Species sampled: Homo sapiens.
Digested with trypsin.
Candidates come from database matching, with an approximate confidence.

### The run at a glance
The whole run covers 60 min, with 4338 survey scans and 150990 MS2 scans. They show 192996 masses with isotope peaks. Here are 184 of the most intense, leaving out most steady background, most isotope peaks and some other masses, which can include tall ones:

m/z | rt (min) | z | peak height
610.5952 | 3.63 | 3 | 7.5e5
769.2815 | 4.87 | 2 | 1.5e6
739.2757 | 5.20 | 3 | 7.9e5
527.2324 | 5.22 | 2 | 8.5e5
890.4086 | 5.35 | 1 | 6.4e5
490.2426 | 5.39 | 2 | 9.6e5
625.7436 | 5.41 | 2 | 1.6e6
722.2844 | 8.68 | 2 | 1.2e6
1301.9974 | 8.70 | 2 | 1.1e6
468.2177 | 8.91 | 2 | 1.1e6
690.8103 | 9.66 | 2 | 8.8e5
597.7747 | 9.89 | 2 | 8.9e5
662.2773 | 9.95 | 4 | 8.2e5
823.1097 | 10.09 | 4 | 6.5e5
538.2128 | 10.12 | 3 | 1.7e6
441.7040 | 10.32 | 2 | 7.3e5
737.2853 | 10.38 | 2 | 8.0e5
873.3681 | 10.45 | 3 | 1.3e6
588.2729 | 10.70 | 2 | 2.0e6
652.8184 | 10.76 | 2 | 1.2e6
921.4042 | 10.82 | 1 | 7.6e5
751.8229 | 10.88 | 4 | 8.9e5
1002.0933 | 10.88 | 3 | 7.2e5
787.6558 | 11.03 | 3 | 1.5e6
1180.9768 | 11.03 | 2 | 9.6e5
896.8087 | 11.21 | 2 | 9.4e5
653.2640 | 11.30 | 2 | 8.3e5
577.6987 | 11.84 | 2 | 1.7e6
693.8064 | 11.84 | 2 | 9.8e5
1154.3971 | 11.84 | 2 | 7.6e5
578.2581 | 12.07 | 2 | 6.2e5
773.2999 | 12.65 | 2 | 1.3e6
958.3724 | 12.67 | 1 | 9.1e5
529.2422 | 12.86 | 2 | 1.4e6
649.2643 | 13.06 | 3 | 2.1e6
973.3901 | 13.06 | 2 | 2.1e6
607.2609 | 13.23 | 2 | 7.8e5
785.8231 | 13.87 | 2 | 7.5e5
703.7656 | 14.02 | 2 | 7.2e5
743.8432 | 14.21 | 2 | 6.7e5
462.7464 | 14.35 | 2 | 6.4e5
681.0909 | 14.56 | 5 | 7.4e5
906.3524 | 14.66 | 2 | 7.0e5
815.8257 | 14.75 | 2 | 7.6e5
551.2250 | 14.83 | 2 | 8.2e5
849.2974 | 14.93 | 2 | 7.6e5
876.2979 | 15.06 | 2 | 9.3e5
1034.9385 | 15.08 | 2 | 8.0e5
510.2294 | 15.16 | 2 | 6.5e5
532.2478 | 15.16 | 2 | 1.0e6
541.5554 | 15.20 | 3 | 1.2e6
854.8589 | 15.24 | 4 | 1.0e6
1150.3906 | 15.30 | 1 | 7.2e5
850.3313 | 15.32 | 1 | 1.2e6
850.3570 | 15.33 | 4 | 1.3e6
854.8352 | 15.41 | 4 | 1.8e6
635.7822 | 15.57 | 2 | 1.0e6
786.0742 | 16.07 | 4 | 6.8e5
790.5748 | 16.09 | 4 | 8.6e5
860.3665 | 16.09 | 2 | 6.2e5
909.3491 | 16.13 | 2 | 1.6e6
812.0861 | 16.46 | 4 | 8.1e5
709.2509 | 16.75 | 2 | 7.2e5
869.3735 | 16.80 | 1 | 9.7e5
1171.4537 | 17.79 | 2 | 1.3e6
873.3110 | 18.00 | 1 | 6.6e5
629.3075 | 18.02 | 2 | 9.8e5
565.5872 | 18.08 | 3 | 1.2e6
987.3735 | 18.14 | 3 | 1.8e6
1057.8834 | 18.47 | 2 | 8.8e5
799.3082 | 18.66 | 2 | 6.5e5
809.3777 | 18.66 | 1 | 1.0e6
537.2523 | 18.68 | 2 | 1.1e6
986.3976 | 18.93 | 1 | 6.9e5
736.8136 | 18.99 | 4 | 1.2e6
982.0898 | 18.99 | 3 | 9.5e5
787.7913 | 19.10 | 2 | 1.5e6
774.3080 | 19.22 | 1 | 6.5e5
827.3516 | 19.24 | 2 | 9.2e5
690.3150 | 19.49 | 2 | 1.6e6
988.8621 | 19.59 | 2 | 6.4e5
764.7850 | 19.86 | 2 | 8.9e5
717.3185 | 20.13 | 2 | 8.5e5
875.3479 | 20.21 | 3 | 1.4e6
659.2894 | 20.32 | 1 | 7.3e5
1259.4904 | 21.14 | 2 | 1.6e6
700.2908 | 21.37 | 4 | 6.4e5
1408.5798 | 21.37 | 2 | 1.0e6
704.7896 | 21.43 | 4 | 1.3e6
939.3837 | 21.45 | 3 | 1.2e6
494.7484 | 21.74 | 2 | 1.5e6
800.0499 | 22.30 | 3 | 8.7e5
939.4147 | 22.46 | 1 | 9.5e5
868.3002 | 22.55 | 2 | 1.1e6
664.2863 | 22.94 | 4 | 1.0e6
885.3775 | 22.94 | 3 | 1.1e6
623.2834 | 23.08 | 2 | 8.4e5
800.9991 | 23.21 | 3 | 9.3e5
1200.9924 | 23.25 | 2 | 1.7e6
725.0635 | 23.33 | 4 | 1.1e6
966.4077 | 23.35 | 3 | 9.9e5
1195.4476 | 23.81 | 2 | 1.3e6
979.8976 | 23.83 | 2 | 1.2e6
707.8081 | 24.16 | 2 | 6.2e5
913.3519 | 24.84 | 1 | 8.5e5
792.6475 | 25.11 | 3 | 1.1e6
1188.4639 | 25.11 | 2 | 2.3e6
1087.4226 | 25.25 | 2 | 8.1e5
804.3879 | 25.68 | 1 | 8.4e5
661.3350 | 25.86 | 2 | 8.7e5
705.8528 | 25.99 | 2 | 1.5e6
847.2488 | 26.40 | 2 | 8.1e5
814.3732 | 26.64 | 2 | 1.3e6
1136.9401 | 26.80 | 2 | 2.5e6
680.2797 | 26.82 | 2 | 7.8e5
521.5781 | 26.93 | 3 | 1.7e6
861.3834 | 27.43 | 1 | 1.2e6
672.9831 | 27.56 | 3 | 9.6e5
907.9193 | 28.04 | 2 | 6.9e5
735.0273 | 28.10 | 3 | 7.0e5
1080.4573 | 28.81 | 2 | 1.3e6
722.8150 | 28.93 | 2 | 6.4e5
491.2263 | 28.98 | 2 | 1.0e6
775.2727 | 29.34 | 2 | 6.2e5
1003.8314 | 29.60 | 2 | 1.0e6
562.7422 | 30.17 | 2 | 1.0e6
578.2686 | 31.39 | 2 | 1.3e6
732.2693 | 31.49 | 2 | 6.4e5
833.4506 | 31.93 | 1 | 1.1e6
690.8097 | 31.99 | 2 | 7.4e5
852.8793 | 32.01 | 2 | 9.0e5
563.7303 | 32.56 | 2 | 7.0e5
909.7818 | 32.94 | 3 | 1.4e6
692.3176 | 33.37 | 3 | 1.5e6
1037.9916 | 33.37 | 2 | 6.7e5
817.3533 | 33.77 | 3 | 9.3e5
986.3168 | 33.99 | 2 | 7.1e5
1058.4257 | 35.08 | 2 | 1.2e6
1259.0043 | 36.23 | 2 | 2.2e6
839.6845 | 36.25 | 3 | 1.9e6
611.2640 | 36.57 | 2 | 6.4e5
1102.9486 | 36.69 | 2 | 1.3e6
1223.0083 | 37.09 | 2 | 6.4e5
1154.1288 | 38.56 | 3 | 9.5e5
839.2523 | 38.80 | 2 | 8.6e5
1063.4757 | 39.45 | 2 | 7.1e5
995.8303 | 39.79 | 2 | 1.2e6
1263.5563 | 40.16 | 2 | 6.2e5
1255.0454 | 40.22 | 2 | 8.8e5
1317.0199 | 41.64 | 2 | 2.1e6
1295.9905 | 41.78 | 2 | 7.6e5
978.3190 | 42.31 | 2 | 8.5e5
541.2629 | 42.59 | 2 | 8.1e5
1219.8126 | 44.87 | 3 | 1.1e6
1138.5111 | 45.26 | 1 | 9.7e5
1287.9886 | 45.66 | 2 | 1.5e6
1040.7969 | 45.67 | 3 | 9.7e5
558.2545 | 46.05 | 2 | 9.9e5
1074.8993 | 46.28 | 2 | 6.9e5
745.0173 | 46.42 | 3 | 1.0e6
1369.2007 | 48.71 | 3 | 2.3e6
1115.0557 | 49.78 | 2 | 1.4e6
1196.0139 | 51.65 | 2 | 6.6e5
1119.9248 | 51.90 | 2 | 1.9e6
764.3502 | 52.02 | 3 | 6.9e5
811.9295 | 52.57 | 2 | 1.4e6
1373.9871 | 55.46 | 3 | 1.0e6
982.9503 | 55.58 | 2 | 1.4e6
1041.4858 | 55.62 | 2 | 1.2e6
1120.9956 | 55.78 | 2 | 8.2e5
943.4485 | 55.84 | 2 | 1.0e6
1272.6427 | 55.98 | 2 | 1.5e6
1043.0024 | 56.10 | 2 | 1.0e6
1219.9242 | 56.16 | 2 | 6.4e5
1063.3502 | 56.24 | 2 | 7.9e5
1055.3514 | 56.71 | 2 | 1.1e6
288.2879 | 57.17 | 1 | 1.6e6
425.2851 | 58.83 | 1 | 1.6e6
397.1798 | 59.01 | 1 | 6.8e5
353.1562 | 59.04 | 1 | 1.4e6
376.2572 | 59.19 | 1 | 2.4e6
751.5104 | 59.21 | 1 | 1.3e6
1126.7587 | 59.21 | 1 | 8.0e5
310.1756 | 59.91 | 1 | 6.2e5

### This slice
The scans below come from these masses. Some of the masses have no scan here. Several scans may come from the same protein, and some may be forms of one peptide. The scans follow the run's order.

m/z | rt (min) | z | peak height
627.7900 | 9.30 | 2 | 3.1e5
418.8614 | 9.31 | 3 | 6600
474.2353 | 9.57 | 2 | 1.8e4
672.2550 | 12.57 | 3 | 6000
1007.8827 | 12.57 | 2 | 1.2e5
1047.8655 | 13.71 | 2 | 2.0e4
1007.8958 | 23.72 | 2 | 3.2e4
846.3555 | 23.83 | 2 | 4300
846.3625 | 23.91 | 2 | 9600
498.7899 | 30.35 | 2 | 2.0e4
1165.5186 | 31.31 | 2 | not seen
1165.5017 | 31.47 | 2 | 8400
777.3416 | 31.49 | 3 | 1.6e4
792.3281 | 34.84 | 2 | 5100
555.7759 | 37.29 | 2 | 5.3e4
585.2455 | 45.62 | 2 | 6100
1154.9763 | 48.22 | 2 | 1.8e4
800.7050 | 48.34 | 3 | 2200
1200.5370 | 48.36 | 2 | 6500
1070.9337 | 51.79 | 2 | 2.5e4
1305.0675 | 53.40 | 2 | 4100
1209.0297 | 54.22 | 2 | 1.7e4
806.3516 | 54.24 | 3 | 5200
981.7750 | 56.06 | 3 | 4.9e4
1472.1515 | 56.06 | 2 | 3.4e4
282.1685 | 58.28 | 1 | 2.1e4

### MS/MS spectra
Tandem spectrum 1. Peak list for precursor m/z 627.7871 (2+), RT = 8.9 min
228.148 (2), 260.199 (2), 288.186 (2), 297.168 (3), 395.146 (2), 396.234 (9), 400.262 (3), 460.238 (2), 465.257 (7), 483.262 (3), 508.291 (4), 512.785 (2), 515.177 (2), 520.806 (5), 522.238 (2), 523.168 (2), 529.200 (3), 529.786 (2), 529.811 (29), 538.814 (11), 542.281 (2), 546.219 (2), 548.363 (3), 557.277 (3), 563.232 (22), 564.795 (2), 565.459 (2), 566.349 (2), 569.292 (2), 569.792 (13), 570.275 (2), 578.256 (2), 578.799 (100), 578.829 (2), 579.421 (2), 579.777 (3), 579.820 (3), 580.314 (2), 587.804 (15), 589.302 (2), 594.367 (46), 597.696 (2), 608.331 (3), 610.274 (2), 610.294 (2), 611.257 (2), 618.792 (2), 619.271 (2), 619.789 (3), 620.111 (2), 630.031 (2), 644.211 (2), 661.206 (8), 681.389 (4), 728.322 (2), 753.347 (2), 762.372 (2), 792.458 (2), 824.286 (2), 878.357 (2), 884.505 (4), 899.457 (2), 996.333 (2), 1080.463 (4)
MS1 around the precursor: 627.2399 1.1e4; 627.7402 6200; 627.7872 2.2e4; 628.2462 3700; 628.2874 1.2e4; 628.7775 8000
ID: ARS[+79.9663]VS[+79.9663]PPPKR
Estimated probability: 0.99
Alternatives: none in contention
Peak identities:
- y3, 400.262
- y5, 594.367
- b2, 228.148
- b3, 395.146
- b5, 661.206
- b9, 1080.463
- b3-H3PO4, 297.168
- b4-H3PO4, 396.234
- b5-H3PO4, 563.232
- precursor-H3PO4 2+, 578.799
- precursor-H2O 2+, 618.792
- precursor-NH3 2+, 619.271

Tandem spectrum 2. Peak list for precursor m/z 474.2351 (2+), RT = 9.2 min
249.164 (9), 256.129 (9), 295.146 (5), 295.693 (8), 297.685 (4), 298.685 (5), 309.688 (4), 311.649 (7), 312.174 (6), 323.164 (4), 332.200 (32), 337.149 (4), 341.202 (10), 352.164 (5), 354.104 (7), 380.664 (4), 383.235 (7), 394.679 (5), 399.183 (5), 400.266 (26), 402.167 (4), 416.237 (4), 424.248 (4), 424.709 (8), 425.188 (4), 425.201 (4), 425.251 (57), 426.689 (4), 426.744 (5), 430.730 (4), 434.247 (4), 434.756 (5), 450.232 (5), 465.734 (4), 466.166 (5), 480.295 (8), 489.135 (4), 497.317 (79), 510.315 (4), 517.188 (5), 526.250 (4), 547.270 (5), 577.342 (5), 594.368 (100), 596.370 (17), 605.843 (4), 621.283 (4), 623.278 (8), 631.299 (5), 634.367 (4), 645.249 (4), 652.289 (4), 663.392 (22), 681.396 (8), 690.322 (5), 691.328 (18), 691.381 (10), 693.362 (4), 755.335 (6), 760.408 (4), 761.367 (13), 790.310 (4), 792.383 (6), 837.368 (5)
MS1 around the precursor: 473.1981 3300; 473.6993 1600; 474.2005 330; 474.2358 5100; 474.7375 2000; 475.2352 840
Relative to scan 1, the neutral mass is about 307.10 Da lighter. Recurring here: scan 1's y3 and y5. Moved by the same mass: that scan's b5 to 354.104 (b3 here).
ID: SVS[+79.9663]PPPKR
Estimated probability: 0.99
Alternatives: none in contention
Peak identities:
- y3, 400.266
- y4, 497.317
- y4 2+, 249.164
- y5, 594.368
- y5 2+, 297.685
- y6, 761.367
- y7 2+, 430.730
- b3, 354.104
- y3-NH3, 383.235
- y4-NH3, 480.295
- y5-NH3, 577.342
- y6-H3PO4, 663.392
- y6-H3PO4 2+, 332.200
- b3-H3PO4, 256.129
- b5-H3PO4, 450.232
- b7-H2O, 755.335
- precursor-H3PO4 2+, 425.251

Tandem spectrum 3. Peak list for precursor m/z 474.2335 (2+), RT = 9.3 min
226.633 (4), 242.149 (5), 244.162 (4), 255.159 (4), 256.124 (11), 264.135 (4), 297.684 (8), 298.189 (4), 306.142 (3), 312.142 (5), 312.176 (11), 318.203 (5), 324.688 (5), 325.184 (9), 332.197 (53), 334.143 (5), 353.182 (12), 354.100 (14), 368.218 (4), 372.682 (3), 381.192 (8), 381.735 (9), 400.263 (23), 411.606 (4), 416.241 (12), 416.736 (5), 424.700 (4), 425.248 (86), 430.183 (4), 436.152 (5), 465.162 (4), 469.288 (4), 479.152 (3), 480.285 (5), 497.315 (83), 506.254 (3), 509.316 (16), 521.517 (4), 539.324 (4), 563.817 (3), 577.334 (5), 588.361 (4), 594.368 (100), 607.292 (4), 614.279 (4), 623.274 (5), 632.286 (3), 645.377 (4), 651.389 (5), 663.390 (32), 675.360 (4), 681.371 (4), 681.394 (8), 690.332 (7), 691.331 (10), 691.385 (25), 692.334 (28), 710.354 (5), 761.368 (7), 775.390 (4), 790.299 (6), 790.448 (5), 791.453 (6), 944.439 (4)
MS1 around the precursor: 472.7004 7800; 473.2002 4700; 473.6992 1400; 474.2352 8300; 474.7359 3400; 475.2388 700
The same precursor as scan 2 and at about the same time. The peaks in common include that scan's b3, y3, y4, y5, y5 2+ and y6.
ID: SVS[+79.9663]PPPKR
Estimated probability: 0.98
Alternatives: none in contention
Peak identities:
- y3, 400.263
- y4, 497.315
- y5, 594.368
- y5 2+, 297.684
- y6, 761.368
- y6 2+, 381.192
- b3, 354.100
- y4-NH3, 480.285
- y5-NH3, 577.334
- y6-H3PO4, 663.390
- y6-H3PO4 2+, 332.197
- y6-NH3 2+, 372.682
- y7-H3PO4 2+, 381.735
- b3-H3PO4, 256.124
- b4-H3PO4, 353.182
- precursor-H3PO4 2+, 425.248

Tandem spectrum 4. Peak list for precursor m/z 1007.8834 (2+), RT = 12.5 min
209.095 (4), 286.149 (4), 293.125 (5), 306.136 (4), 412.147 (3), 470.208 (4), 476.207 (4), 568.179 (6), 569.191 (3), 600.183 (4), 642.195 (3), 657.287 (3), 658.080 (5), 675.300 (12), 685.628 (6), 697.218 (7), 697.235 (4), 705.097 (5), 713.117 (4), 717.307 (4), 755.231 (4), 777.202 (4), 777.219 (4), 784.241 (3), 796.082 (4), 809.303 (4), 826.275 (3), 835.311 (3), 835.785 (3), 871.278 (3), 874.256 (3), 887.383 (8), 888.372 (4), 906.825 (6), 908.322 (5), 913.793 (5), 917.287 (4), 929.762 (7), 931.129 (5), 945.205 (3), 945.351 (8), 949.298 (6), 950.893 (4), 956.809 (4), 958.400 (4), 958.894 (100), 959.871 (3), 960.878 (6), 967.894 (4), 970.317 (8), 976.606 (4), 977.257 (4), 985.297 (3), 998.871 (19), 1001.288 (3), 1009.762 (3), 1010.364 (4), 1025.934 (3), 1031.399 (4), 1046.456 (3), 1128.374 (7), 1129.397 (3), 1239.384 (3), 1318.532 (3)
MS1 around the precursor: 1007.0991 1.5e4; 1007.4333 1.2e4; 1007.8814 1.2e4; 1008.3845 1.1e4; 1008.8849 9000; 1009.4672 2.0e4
ID: RES[+79.9663]DESGESAPDEGGEGAR
Estimated probability: 0.90
Alternatives: none in contention
Peak identities:
- y7, 675.300
- y9, 887.383
- y10, 958.400
- y14, 1318.532
- b2, 286.149
- b4, 568.179
- b5, 697.218
- b6, 784.241
- b8, 970.317
- b10, 1128.374
- y7-H2O, 657.287
- b4-H3PO4, 470.208
- precursor-H3PO4 2+, 958.894
- precursor-H2O 2+, 998.871

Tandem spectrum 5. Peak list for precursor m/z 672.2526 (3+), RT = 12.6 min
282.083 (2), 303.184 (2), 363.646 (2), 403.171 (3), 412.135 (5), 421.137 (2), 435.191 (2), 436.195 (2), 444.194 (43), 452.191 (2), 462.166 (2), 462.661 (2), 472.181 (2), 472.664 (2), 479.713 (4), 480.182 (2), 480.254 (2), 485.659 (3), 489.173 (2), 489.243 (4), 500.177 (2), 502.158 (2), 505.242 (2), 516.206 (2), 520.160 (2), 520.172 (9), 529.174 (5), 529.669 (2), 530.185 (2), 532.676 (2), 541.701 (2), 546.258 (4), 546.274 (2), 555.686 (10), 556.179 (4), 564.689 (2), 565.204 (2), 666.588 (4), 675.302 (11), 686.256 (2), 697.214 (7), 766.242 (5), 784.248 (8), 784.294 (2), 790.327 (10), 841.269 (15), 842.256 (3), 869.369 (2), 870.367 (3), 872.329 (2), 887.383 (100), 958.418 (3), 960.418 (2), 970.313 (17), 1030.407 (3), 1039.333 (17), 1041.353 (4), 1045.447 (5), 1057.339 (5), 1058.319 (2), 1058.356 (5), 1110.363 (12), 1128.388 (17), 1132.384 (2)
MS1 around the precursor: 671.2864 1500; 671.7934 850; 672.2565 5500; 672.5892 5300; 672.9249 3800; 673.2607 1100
The same neutral mass as scan 4, in a different charge state and at about the same time. Recurring here: that scan's b5, b6, b8, b10, y7, y9 and y10.
ID: RES[+79.9663]DESGESAPDEGGEGAR
Estimated probability: 0.98
Alternatives: none in contention
Peak identities:
- y5, 489.243
- y6, 546.258
- y7, 675.302
- y8, 790.327
- y9, 887.383
- y9 2+, 444.194
- y10, 958.418
- y10 2+, 479.713
- y11, 1045.447
- b5, 697.214
- b6, 784.248
- b7, 841.269
- b7 2+, 421.137
- b8, 970.313
- b8 2+, 485.659
- b9, 1057.339
- b9 2+, 529.174
- b10, 1128.388
- b10 2+, 564.689
- y9-H2O, 869.369
- y9-H2O 2+, 435.191
- b6-H2O, 766.242
- b7-H2O 2+, 412.135
- b8-H3PO4, 872.329
- b9-H2O, 1039.333
- b9-H3PO4 2+, 480.182
- b9-H2O 2+, 520.172
- b10-H3PO4, 1030.407
- b10-H2O, 1110.363
- b10-H2O 2+, 555.686
- b10-NH3 2+, 556.179
- b13-H3PO4 2+, 686.256
- precursor-NH3 3+, 666.588
- y9-H2O isotope, 870.367

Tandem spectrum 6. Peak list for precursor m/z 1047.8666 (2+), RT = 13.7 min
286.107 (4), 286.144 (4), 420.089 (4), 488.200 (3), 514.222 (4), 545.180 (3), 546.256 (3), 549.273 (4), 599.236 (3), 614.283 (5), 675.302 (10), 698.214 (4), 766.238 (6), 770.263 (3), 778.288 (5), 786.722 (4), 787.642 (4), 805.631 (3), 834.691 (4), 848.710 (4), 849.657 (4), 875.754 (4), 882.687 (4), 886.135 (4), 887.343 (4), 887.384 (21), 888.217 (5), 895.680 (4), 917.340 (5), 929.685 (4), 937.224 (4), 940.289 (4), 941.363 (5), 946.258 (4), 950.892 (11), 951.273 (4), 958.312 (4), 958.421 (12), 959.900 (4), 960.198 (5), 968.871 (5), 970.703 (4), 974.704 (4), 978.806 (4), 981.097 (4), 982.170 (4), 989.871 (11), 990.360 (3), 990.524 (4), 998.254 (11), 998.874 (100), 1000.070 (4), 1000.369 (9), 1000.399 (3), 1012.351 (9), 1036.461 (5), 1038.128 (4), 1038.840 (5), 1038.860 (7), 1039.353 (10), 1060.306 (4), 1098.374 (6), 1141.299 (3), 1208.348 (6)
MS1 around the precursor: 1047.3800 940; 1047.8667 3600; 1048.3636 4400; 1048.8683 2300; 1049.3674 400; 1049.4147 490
Compared with scan 4, this peptide measures about 79.97 Da heavier. Recurring here: scan 4's y7, y9 and y10. Moved by the same mass: scan 4's b10 to 1208.348.
ID: RES[+79.9663]DES[+79.9663]GESAPDEGGEGAR
Estimated probability: 0.55
Alternatives: RES[+79.9663]DESGES[+79.9663]APDEGGEGAR 0.25; RESDES[+79.9663]GES[+79.9663]APDEGGEGAR 0.10
These differ only in where the modification sits.
Peak identities, taking the likeliest candidate:
- y6, 546.256
- y7, 675.302
- y9, 887.384
- y10, 958.421
- b10, 1208.348
- y11-H2O 2+, 514.222
- b5-H3PO4, 599.236
- b6-H3PO4, 766.238
- precursor-H3PO4 2+, 998.874
- precursor-H2O 2+, 1038.860
- precursor-NH3 2+, 1039.353

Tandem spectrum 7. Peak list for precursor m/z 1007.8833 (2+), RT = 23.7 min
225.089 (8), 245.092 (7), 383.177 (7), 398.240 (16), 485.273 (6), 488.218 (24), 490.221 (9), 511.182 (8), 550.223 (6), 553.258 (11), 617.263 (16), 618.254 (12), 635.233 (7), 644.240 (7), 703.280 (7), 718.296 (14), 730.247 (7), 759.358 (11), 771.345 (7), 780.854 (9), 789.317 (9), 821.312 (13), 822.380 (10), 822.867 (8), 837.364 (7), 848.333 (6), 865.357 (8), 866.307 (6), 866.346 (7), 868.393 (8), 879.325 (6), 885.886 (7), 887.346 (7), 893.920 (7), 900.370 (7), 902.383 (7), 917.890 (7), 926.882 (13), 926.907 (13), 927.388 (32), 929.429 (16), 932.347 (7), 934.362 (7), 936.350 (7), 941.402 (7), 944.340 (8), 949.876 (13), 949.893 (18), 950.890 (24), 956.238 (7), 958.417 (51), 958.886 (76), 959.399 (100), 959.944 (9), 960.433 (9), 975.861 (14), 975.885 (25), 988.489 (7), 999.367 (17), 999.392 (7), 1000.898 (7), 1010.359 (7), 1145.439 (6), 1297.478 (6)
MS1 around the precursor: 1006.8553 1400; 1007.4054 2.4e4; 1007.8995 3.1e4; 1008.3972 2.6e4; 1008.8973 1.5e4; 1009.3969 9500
ID: RESDESGES[+79.9663]APDEGGEGAR
Estimated probability: 0.50
Alternatives: RESDES[+79.9663]GESAPDEGGEGAR 0.10
These differ only in where the modification sits.
Peak identities, taking the likeliest candidate:
- y10, 958.417
- b4, 488.218
- b5, 617.263
- y10-NH3, 941.402
- precursor-H3PO4 2+, 958.886
- precursor-NH3 2+, 999.367

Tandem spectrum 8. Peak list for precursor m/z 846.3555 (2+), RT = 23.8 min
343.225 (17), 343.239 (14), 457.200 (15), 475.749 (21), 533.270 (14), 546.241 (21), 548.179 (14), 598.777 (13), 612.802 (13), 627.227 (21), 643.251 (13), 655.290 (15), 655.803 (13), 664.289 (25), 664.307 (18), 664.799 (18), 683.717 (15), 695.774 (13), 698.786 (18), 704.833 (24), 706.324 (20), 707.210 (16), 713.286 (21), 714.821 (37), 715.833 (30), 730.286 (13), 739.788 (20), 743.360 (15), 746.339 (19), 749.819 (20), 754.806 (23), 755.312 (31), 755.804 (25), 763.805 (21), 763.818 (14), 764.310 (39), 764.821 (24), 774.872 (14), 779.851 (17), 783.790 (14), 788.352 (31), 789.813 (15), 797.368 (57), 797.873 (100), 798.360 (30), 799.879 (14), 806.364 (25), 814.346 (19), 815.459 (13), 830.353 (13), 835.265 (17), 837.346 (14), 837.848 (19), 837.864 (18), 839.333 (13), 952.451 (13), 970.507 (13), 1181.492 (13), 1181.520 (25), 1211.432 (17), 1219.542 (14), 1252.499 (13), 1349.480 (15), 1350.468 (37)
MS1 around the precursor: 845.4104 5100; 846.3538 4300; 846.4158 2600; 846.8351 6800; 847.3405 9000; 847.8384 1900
ID: LTKPKS[+79.9663]DESDEDTF
Estimated probability: 0.55
Alternatives: LTKPKSDES[+79.9663]DEDTF 0.30
These differ only in where the modification sits.
Peak identities, taking the likeliest candidate:
- y11, 1349.480
- y13 2+, 789.813
- b3, 343.239
- b10, 1181.520
- b12 2+, 713.286
- b13 2+, 763.818
- y12-H2O 2+, 730.286
- b12-H3PO4 2+, 664.307
- b13-H3PO4 2+, 714.821
- b13-H2O 2+, 754.806
- b13-NH3 2+, 755.312
- precursor-H3PO4 2+, 797.368
- precursor-H2O 2+, 837.346
- precursor-NH3 2+, 837.848
- precursor-H3PO4 2+ isotope, 797.873

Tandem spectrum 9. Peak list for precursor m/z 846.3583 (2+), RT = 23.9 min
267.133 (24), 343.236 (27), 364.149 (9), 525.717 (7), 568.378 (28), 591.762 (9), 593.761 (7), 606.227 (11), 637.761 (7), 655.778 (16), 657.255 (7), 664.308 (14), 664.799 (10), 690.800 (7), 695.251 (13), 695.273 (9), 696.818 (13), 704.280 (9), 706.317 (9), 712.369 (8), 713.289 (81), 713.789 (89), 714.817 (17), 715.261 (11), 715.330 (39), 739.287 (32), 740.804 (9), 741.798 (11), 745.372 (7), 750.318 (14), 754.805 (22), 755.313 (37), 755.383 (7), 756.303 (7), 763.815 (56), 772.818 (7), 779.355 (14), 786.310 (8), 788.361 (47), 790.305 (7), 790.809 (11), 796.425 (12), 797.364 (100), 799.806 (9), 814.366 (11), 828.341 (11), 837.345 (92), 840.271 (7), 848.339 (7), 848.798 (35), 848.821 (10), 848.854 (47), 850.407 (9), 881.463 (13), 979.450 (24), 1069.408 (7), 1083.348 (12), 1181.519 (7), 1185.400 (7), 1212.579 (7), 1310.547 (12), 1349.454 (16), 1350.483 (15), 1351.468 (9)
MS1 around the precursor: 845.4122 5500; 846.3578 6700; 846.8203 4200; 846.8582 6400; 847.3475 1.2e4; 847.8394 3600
ID: LTKPKS[+79.9663]DESDEDTF
Estimated probability: 0.98
Alternatives: none in contention
Peak identities:
- y2, 267.133
- y11, 1349.454
- y12 2+, 739.287
- b3, 343.236
- b5, 568.378
- b7, 850.407
- b8, 979.450
- b10, 1181.519
- b11, 1310.547
- b11 2+, 655.778
- b12 2+, 713.289
- b13 2+, 763.815
- y3-H2O, 364.149
- y6-H2O, 695.251
- b8-H3PO4, 881.463
- b11-H3PO4, 1212.579
- b12-H3PO4 2+, 664.308
- b12-H2O 2+, 704.280
- b13-H3PO4 2+, 714.817
- b13-H2O 2+, 754.805
- b13-NH3 2+, 755.313
- precursor-H3PO4 2+, 797.364
- precursor-H2O 2+, 837.345
- b12 2+ isotope, 713.789

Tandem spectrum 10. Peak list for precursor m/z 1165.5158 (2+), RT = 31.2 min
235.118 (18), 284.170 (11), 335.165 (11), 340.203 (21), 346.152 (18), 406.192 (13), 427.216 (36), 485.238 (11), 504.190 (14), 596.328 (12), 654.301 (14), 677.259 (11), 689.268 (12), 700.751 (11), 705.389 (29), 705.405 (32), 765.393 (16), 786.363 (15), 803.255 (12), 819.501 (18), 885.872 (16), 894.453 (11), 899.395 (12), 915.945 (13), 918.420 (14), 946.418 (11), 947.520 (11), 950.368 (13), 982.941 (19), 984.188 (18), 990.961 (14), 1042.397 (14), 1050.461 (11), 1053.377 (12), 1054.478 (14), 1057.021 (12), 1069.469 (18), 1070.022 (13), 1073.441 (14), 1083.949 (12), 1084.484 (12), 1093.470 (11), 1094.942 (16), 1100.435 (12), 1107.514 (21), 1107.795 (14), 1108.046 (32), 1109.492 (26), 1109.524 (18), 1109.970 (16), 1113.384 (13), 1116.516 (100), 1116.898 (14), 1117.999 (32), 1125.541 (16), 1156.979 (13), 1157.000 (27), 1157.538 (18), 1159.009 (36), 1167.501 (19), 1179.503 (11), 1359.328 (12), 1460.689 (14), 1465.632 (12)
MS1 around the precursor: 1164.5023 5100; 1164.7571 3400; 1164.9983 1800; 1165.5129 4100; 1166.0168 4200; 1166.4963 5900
ID: HPEPVPEEGS[+79.9663]EDELPPQVHK
Estimated probability: 0.90
Alternatives: none in contention
Peak identities:
- y2, 284.170
- y6, 705.405
- y8, 947.520
- y15 2+, 885.872
- b2, 235.118
- b7, 786.363
- b3-H2O, 346.152
- b19-NH3 2+, 1083.949
- precursor-H3PO4 2+, 1116.516
- precursor-NH3 2+, 1157.000

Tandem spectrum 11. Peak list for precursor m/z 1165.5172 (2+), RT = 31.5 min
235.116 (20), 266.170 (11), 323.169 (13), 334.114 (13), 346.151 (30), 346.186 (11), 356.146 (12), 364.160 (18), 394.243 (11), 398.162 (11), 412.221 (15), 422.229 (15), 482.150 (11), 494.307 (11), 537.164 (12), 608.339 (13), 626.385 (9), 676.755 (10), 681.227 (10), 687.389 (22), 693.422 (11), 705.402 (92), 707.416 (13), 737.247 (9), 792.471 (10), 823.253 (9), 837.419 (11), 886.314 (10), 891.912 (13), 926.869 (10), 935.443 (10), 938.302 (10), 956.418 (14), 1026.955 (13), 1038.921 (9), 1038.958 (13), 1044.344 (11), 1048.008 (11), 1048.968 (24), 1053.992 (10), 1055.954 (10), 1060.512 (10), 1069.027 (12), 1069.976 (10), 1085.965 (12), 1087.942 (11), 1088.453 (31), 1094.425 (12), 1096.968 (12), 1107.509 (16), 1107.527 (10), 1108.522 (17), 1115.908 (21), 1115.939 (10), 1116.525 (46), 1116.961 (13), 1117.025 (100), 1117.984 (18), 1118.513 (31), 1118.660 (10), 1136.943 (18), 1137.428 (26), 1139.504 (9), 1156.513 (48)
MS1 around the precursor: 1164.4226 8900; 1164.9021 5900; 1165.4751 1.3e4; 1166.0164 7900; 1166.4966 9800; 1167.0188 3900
ID: HPEPVPEEGS[+79.9663]EDELPPQVHK
Estimated probability: 0.60
Alternatives: none in contention
Peak identities:
- y6, 705.402
- b2, 235.116
- b3, 364.160
- y19-H3PO4 2+, 1048.008
- b3-H2O, 346.151
- precursor-H3PO4 2+, 1116.525
- precursor-H2O 2+, 1156.513
- internal-PPQ, 323.169
- internal-PEE, 356.146
- precursor-H3PO4 2+ isotope, 1117.025

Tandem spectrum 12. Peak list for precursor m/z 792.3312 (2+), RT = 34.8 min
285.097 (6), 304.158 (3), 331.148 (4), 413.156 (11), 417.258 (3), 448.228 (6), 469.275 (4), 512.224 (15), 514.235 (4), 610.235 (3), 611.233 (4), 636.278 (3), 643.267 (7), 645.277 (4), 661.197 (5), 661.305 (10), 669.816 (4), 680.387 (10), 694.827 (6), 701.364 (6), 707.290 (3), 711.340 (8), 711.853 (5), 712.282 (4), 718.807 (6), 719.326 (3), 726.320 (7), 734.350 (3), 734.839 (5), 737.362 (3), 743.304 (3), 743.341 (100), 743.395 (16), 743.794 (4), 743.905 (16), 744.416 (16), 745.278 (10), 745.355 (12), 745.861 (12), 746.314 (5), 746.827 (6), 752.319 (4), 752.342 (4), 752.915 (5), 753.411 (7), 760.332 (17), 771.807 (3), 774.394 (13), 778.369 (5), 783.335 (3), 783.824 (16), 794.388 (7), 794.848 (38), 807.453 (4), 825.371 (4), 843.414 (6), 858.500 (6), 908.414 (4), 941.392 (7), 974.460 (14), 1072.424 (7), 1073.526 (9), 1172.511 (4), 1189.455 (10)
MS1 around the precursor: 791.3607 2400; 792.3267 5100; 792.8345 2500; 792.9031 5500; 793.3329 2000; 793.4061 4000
ID: M[+15.9949]HQVMS[+79.9663]IEEVER
Estimated probability: 0.99
Alternatives: none in contention
Peak identities:
- y2, 304.158
- y5, 661.305
- y6, 774.394
- y7, 941.392
- y8, 1072.424
- y11 2+, 718.807
- b2, 285.097
- b3, 413.156
- b4, 512.224
- b5, 643.267
- y7-H3PO4, 843.414
- y8-H3PO4, 974.460
- y9-H3PO4, 1073.526
- y11-H3PO4 2+, 669.816
- b4-CH4SO, 448.228
- b6-H3PO4, 712.282
- b7-H3PO4, 825.371
- precursor-H3PO4 2+, 743.341
- precursor-NH3 2+, 783.824

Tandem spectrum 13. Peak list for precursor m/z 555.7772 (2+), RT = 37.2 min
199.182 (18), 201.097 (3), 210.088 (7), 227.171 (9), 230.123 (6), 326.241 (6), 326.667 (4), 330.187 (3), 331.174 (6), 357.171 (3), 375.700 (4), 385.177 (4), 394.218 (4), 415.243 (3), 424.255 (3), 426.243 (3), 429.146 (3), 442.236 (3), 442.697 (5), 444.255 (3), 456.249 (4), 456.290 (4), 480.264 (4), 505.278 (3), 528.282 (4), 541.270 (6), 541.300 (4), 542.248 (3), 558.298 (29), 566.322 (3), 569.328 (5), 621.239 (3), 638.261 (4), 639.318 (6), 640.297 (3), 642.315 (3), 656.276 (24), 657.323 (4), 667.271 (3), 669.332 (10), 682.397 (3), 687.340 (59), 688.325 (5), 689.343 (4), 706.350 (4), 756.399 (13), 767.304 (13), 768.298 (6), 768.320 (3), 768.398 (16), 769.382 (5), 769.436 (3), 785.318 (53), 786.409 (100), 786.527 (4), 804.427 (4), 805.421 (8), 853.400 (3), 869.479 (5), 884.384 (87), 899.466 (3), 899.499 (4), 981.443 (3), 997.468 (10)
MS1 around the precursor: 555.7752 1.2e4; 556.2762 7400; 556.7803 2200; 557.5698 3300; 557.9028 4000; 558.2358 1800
ID: LIVENLSS[+79.9663]R
Estimated probability: 0.60
Alternatives: LIVENLS[+79.9663]SR 0.35
These differ only in where the modification sits.
Peak identities, taking the likeliest candidate:
- y3, 429.146
- y5, 656.276
- y6, 785.318
- y7, 884.384
- y7 2+, 442.697
- y8, 997.468
- b2, 227.171
- b3, 326.241
- b5, 569.328
- b7, 769.436
- y3-H3PO4, 331.174
- y4-H3PO4, 444.255
- y5-H3PO4, 558.298
- y5-H2O, 638.261
- y6-H3PO4, 687.340
- y6-H2O, 767.304
- y6-NH3, 768.298
- y7-H3PO4, 786.409
- y8-H3PO4, 899.499
- a2, 199.182

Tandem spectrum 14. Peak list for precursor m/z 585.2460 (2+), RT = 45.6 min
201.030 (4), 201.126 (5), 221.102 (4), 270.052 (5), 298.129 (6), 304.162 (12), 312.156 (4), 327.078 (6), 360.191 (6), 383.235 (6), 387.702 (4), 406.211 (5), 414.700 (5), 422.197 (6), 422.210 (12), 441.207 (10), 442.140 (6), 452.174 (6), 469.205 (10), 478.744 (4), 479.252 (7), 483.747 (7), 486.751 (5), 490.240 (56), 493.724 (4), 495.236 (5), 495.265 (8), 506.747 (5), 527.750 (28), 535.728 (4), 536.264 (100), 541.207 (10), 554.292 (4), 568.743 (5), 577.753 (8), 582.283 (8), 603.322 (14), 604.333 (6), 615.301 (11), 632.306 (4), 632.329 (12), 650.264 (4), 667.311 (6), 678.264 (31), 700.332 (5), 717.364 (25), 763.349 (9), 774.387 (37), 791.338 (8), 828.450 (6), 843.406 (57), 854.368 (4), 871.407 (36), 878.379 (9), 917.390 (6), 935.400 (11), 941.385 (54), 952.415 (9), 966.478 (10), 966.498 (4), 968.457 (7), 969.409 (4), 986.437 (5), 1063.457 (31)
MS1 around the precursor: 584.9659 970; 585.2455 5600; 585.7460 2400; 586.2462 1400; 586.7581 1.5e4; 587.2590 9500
ID: DLS[+79.9663]GNLWER
Estimated probability: 0.99
Alternatives: none in contention
Peak identities:
- y2, 304.162
- y3, 490.240
- y4, 603.322
- y5, 717.364
- y6, 774.387
- y6 2+, 387.702
- y7, 941.385
- y5-NH3, 700.332
- y7-H3PO4, 843.406
- y7-H3PO4 2+, 422.210
- y8-H3PO4 2+, 478.744
- b5-H3PO4, 469.205
- b6-H3PO4, 582.283
- a2, 201.126
- precursor-H3PO4 2+, 536.264

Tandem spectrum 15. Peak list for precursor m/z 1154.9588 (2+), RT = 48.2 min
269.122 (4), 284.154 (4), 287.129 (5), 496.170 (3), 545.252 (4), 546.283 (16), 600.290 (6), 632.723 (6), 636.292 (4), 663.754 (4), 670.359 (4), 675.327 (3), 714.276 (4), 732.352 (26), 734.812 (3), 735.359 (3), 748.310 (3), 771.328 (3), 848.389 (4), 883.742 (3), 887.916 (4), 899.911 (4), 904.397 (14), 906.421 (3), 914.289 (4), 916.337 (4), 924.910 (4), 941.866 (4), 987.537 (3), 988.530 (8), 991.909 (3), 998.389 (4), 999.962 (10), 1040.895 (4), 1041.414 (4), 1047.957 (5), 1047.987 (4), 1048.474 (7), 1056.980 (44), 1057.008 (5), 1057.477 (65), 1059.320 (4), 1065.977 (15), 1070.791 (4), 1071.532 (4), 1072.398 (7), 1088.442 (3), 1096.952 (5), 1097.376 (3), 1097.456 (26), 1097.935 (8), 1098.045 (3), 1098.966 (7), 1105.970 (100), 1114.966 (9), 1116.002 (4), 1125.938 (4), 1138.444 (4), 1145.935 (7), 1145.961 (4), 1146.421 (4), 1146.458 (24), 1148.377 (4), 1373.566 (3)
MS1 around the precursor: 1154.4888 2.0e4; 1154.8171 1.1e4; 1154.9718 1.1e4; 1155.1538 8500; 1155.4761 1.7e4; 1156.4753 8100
ID: DLSGNLWERS[+79.9663]S[+79.9663]GDGEELER
Estimated probability: 0.85
Alternatives: none in contention
Peak identities:
- y4, 546.283
- y5, 675.327
- y6, 732.352
- y8, 904.397
- y17 2+, 1040.895
- y18 2+, 1097.456
- b6, 600.290
- b9, 1071.532
- y2-NH3, 287.129
- y17-H3PO4 2+, 991.909
- y18-H3PO4 2+, 1048.474
- y18-H2O 2+, 1088.442
- precursor-H3PO4 2+, 1105.970
- precursor-H2O 2+, 1145.961
- precursor-NH3 2+, 1146.458

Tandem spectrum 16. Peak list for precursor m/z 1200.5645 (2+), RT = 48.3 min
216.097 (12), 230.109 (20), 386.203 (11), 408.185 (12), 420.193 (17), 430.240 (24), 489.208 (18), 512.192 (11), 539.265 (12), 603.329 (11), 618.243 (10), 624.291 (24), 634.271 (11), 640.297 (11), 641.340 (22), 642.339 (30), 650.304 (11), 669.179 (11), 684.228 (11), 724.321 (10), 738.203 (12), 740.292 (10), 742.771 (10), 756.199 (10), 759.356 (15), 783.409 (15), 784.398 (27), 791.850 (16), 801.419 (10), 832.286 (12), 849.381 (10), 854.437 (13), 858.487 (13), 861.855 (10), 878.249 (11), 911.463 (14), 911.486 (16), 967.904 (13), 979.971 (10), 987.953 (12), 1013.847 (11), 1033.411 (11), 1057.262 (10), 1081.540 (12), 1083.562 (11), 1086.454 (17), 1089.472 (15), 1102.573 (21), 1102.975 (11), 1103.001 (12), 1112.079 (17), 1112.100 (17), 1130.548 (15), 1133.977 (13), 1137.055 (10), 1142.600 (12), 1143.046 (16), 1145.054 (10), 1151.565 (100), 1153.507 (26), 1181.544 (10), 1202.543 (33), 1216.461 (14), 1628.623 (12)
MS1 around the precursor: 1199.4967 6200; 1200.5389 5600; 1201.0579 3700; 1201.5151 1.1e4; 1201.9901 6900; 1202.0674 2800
ID: AEVASALRS[+79.9663]FS[+79.9663]PLQPGQAPTGR
Estimated probability: 0.30
Alternatives: AEVAS[+79.9663]ALRSFS[+79.9663]PLQPGQAPTGR 0.20; AEVAS[+79.9663]ALRS[+79.9663]FSPLQPGQAPTGR 0.05
These differ only in where the modification sits.
Peak identities, taking the likeliest candidate:
- y4, 430.240
- y8, 783.409
- y9, 911.463
- b7, 642.339
- b11-H3PO4, 1181.544
- b15-NH3 2+, 849.381
- precursor-H3PO4 2+, 1151.565

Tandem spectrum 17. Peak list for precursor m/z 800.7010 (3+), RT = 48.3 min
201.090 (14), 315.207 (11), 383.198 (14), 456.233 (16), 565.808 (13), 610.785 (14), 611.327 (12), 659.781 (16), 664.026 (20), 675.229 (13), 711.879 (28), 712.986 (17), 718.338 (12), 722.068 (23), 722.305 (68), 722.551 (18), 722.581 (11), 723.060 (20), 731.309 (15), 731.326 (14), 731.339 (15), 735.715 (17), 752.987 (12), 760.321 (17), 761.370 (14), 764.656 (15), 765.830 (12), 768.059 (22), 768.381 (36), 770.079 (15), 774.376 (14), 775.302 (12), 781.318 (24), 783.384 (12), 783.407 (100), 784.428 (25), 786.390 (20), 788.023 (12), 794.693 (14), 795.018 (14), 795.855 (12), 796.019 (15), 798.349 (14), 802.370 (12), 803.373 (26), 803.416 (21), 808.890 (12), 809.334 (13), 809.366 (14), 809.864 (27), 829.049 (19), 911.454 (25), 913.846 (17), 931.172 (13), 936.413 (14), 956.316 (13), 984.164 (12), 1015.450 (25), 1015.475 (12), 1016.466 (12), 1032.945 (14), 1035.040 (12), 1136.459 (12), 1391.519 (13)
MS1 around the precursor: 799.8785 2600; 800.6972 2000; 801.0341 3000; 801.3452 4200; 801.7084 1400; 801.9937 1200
ID: AEVAS[+79.9663]ALRSFS[+79.9663]PLQPGQAPTGR
Estimated probability: 0.50
Alternatives: AEVASALRS[+79.9663]FS[+79.9663]PLQPGQAPTGR 0.35
These differ only in where the modification sits.
Peak identities, taking the likeliest candidate:
- y8, 783.407
- y9, 911.454
- y9 2+, 456.233
- y13 2+, 718.338
- y18 2+, 1015.475
- b2, 201.090
- b7, 722.305
- b14 2+, 809.366
- y6-H2O, 611.327
- y8-H2O 2+, 383.198
- b15-H3PO4 2+, 808.890
- precursor-H3PO4 3+, 768.059
- precursor-H2O 3+, 794.693
- precursor-NH3 3+, 795.018

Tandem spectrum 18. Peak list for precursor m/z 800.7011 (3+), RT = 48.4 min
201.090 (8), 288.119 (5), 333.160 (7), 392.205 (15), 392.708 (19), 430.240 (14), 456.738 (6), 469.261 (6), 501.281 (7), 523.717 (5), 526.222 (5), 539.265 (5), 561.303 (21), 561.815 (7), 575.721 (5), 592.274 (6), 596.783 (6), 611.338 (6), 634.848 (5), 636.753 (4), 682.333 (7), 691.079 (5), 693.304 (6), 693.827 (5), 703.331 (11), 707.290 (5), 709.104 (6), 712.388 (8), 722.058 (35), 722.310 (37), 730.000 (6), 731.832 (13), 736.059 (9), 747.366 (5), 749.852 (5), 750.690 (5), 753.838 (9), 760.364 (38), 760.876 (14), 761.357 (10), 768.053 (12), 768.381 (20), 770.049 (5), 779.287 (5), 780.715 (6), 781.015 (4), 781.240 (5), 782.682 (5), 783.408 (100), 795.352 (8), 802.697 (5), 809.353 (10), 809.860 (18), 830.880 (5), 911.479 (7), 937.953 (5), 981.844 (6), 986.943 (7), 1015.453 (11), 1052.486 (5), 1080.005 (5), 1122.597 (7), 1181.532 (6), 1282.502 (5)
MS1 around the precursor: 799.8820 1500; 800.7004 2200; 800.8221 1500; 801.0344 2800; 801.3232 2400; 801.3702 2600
ID: AEVAS[+79.9663]ALRSFS[+79.9663]PLQPGQAPTGR
Estimated probability: 0.50
Alternatives: AEVASALRS[+79.9663]FS[+79.9663]PLQPGQAPTGR 0.25; AEVAS[+79.9663]ALRS[+79.9663]FSPLQPGQAPTGR 0.10
These differ only in where the modification sits.
Peak identities, taking the likeliest candidate:
- y4, 430.240
- y5, 501.281
- y8, 783.408
- y8 2+, 392.205
- y9, 911.479
- y11 2+, 561.303
- y18 2+, 1015.453
- b2, 201.090
- b7, 722.310
- b14 2+, 809.353
- b11-H3PO4, 1181.532
- b14-H3PO4 2+, 760.364
- precursor-H3PO4 3+, 768.053
- precursor-H3PO4 3+ isotope, 768.381
- b14 2+ isotope, 809.860

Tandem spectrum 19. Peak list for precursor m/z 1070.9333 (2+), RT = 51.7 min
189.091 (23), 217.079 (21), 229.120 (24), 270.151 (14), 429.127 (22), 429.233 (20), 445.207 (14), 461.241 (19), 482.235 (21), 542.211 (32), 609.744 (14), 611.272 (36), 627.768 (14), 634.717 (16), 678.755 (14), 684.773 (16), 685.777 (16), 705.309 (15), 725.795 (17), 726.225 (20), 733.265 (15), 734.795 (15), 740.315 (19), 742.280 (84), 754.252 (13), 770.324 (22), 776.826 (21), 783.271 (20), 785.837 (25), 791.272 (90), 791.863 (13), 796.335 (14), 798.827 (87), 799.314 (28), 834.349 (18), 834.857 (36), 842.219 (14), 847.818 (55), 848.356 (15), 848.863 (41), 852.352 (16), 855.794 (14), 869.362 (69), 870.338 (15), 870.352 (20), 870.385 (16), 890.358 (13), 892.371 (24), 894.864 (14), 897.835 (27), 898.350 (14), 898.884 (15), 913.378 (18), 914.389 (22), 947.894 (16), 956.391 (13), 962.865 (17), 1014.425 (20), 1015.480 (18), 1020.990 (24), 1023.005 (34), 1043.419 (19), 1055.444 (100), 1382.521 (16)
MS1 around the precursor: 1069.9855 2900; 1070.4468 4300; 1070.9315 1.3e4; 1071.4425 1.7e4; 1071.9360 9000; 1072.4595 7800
ID: SKHEEEEWT[+79.9663]DDDLVESL
Estimated probability: 0.99
Alternatives: none in contention
Peak identities:
- b4, 482.235
- b5, 611.272
- b6, 740.315
- b7, 869.362
- b8, 1055.444
- b12 2+, 791.272
- b13 2+, 847.818
- y4-H2O, 429.233
- y15-H3PO4 2+, 914.389
- b11-H3PO4 2+, 684.773
- b12-H3PO4 2+, 742.280
- b13-H3PO4 2+, 798.827
- b14-H3PO4 2+, 848.356
- b16-H3PO4 2+, 956.391
- internal-DL, 229.120

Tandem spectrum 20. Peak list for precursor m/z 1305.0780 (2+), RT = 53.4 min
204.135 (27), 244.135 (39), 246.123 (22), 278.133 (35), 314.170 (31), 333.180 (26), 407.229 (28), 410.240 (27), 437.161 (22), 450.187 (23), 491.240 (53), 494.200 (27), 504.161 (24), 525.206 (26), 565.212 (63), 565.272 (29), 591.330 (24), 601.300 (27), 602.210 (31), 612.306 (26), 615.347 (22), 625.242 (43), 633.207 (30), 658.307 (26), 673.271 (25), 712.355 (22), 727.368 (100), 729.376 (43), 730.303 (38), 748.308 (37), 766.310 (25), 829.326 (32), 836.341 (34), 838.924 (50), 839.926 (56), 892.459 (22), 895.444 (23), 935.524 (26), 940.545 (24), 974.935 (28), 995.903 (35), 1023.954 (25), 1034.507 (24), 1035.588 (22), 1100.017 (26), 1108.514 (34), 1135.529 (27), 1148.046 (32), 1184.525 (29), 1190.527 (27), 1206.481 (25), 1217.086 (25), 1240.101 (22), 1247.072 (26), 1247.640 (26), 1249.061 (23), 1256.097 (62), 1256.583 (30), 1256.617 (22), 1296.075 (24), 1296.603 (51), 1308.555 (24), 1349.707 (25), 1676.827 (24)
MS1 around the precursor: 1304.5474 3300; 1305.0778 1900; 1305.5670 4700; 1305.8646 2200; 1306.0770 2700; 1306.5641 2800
ID: LEASYSDS[+79.9663]PPGEEDLLVHVAEGSK
Estimated probability: 0.50
Alternatives: none in contention
Peak identities:
- y5, 491.240
- y7, 727.368
- y16, 1676.827
- y16 2+, 838.924
- b3, 314.170
- b7, 766.310
- y10-NH3, 1035.588
- b7-H2O, 748.308
- precursor-H3PO4 2+, 1256.097
- precursor-H2O 2+, 1296.075
- internal-PPGEED, 625.242

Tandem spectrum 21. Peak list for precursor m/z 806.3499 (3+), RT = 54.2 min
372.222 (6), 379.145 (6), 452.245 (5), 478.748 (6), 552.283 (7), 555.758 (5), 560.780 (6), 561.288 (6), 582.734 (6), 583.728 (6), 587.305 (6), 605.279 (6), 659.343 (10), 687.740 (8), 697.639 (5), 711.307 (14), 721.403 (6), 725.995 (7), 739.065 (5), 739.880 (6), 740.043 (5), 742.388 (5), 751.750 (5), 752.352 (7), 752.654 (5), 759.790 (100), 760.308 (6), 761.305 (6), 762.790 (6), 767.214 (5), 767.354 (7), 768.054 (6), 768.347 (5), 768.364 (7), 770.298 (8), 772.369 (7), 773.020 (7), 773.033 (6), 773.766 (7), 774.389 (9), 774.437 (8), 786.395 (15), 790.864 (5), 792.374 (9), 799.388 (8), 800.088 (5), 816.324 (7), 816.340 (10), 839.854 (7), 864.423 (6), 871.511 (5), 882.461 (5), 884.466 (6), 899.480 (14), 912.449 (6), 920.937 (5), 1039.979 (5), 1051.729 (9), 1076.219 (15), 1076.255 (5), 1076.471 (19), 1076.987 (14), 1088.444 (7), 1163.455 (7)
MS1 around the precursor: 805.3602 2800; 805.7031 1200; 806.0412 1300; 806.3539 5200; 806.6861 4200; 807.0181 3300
ID: LQTTDNLLPM[+15.9949]S[+79.9663]PEEFDEVSR
Estimated probability: 0.90
Alternatives: none in contention
Peak identities:
- y5, 605.279
- y6, 752.352
- y12 2+, 759.790
- y13 2+, 816.340
- y18 2+, 1088.444
- b7, 786.395
- b8, 899.480
- y13-H3PO4 2+, 767.354
- b8-NH3, 882.461

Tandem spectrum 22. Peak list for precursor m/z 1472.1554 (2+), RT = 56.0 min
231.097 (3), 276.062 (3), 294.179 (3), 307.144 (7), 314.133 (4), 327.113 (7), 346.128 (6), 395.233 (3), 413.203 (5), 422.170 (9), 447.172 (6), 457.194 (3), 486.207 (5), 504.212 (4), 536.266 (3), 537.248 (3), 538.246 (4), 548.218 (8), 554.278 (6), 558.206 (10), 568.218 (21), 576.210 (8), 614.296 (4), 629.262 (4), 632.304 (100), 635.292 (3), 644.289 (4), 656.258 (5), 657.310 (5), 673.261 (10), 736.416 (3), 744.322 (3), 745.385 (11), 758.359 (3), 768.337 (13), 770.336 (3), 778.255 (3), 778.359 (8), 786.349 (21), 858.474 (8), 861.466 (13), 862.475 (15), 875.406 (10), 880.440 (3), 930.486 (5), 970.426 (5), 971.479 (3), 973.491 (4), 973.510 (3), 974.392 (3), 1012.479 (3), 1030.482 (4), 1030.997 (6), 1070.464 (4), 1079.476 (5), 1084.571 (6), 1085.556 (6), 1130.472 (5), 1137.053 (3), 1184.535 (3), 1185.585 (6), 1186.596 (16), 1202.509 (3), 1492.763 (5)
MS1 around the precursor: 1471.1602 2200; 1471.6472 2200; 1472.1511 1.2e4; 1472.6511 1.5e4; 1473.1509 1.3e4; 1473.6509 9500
ID: TEESEPLPSC[+57.0215]PGS[+79.9663]PPLPDDLLPLDC[+57.0215]K
Estimated probability: 0.98
Alternatives: none in contention
Peak identities:
- y2, 307.144
- y3, 422.170
- y5, 632.304
- y6, 745.385
- y7, 858.474
- y8, 973.510
- y10, 1185.585
- y13, 1492.763
- y19 2+, 1079.476
- y21 2+, 1184.535
- b2, 231.097
- b4, 447.172
- b5, 576.210
- b6, 673.261
- b7, 786.349
- b9, 970.426
- b10, 1130.472
- y5-H2O, 614.296
- y19-H3PO4 2+, 1030.482
- y19-H2O 2+, 1070.464
- b5-H2O, 558.206
- b7-H2O, 768.337
- a5, 548.218
- a7, 758.359
- internal-DC[+57.0215], 276.062
- internal-SEP, 314.133
- internal-PLPDD, 538.246
- internal-PDDLL, 554.278

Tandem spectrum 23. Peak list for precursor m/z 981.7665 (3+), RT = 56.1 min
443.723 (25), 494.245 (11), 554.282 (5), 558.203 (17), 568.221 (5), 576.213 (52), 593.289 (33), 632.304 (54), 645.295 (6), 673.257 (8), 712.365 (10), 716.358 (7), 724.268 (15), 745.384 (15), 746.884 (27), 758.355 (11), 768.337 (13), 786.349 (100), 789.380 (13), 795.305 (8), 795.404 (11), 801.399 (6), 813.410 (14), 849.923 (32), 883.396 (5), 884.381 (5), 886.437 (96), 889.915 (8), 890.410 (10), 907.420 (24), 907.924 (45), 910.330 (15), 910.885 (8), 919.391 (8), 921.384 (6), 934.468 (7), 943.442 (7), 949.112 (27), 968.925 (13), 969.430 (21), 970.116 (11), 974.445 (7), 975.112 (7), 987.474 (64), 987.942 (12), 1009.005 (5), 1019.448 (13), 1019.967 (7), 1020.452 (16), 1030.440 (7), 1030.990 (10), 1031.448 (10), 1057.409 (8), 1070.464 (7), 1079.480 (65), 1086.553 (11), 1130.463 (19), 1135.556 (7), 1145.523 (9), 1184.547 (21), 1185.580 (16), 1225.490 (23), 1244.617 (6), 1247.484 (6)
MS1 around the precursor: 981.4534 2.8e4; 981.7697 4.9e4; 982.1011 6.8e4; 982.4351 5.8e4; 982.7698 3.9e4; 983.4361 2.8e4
The same neutral mass as scan 22, in a different charge state and at about the same time. Shared peaks include scan 22's b6, b7, b10, y5, y6, y10, y19 2+ and y21 2+.
ID: TEESEPLPSC[+57.0215]PGS[+79.9663]PPLPDDLLPLDC[+57.0215]K
Estimated probability: 0.90
Alternatives: none in contention
Peak identities:
- y5, 632.304
- y6, 745.384
- y10, 1185.580
- y10 2+, 593.289
- y13 2+, 746.884
- y16 2+, 907.420
- y19 2+, 1079.480
- y21 2+, 1184.547
- b5, 576.213
- b6, 673.257
- b7, 786.349
- b8, 883.396
- b10, 1130.463
- y19-H2O 2+, 1070.464
- y21-H3PO4 2+, 1135.556
- b5-H2O, 558.203
- b7-H2O, 768.337
- a7, 758.355
- precursor-H3PO4 3+, 949.112
- internal-PDDLL, 554.282
- y16 2+ isotope, 907.924

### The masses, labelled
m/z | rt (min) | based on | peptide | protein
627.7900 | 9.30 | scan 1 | ARS[+79.9663]VS[+79.9663]PPPKR | SRSF6
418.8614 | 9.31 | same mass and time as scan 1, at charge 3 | ARS[+79.9663]VS[+79.9663]PPPKR | SRSF6
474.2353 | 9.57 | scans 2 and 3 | SVS[+79.9663]PPPKR | SRSF6
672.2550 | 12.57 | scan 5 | RES[+79.9663]DESGESAPDEGGEGAR | ATG9A
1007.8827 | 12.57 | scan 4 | RES[+79.9663]DESGESAPDEGGEGAR | ATG9A
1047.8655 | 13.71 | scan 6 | RES[+79.9663]DES[+79.9663]GESAPDEGGEGAR (site uncertain) | ATG9A
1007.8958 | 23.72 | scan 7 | RESDESGES[+79.9663]APDEGGEGAR (only a guess) | ATG9A, if the peptide is right
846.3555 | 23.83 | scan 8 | LTKPKS[+79.9663]DESDEDTF (site uncertain) | SLC35A5
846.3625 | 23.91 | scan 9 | LTKPKS[+79.9663]DESDEDTF | SLC35A5
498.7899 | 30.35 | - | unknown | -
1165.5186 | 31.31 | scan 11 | HPEPVPEEGS[+79.9663]EDELPPQVHK (uncertain) | ATG9A, if the peptide is right
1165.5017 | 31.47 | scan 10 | HPEPVPEEGS[+79.9663]EDELPPQVHK | ATG9A
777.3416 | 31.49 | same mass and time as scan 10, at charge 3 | HPEPVPEEGS[+79.9663]EDELPPQVHK | ATG9A
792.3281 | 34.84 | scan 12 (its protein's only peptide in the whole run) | M[+15.9949]HQVMS[+79.9663]IEEVER | CHMP6 (rests on one peptide)
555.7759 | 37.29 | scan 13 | LIVENLSS[+79.9663]R (site uncertain) | SRSF6 (or a close relative)
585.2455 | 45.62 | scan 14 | DLS[+79.9663]GNLWER | SLC35A5
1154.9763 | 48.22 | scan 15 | DLSGNLWERS[+79.9663]S[+79.9663]GDGEELER | SLC35A5
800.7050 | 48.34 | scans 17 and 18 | AEVAS[+79.9663]ALRSFS[+79.9663]PLQPGQAPTGR (site uncertain) | ATG9A
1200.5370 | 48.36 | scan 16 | AEVASALRS[+79.9663]FS[+79.9663]PLQPGQAPTGR (only a guess) | ATG9A, if the peptide is right
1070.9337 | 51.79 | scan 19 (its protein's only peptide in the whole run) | SKHEEEEWT[+79.9663]DDDLVESL | CCNH (rests on one peptide)
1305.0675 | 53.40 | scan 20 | LEASYSDS[+79.9663]PPGEEDLLVHVAEGSK (uncertain) | ATG9A, if the peptide is right
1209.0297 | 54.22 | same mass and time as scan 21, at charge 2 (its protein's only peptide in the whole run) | LQTTDNLLPM[+15.9949]S[+79.9663]PEEFDEVSR | STAT1 (rests on one peptide)
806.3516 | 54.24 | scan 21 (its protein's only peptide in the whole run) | LQTTDNLLPM[+15.9949]S[+79.9663]PEEFDEVSR | STAT1 (rests on one peptide)
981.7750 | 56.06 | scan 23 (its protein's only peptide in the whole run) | TEESEPLPSC[+57.0215]PGS[+79.9663]PPLPDDLLPLDC[+57.0215]K | SUPT7L (rests on one peptide)
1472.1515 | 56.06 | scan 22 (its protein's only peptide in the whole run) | TEESEPLPSC[+57.0215]PGS[+79.9663]PPLPDDLLPLDC[+57.0215]K | SUPT7L (rests on one peptide)
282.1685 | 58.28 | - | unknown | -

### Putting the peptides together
- Scans 1, 2, 3 and 13: 3 peptides of Serine/arginine-rich splicing factor 6 (SRSF6, Q13247). These scans cover residues 112-120 and 312-321 of its 344 residues. 1 of the peptides could also come from a close relative.
- Scans 4, 5, 6, 10, 17 and 18: 3 peptides of Autophagy-related protein 9A (ATG9A, Q7Z3C6). These scans cover residues 646-667, 733-751 and 819-838 of its 839 residues. Scans 7, 11, 16 and 20 may belong here too.
- Scans 8, 9, 14 and 15: 3 peptides of UDP-sugar transporter protein SLC35A5 (SLC35A5, Q9BS91). These scans cover residues 392-424 of its 424 residues.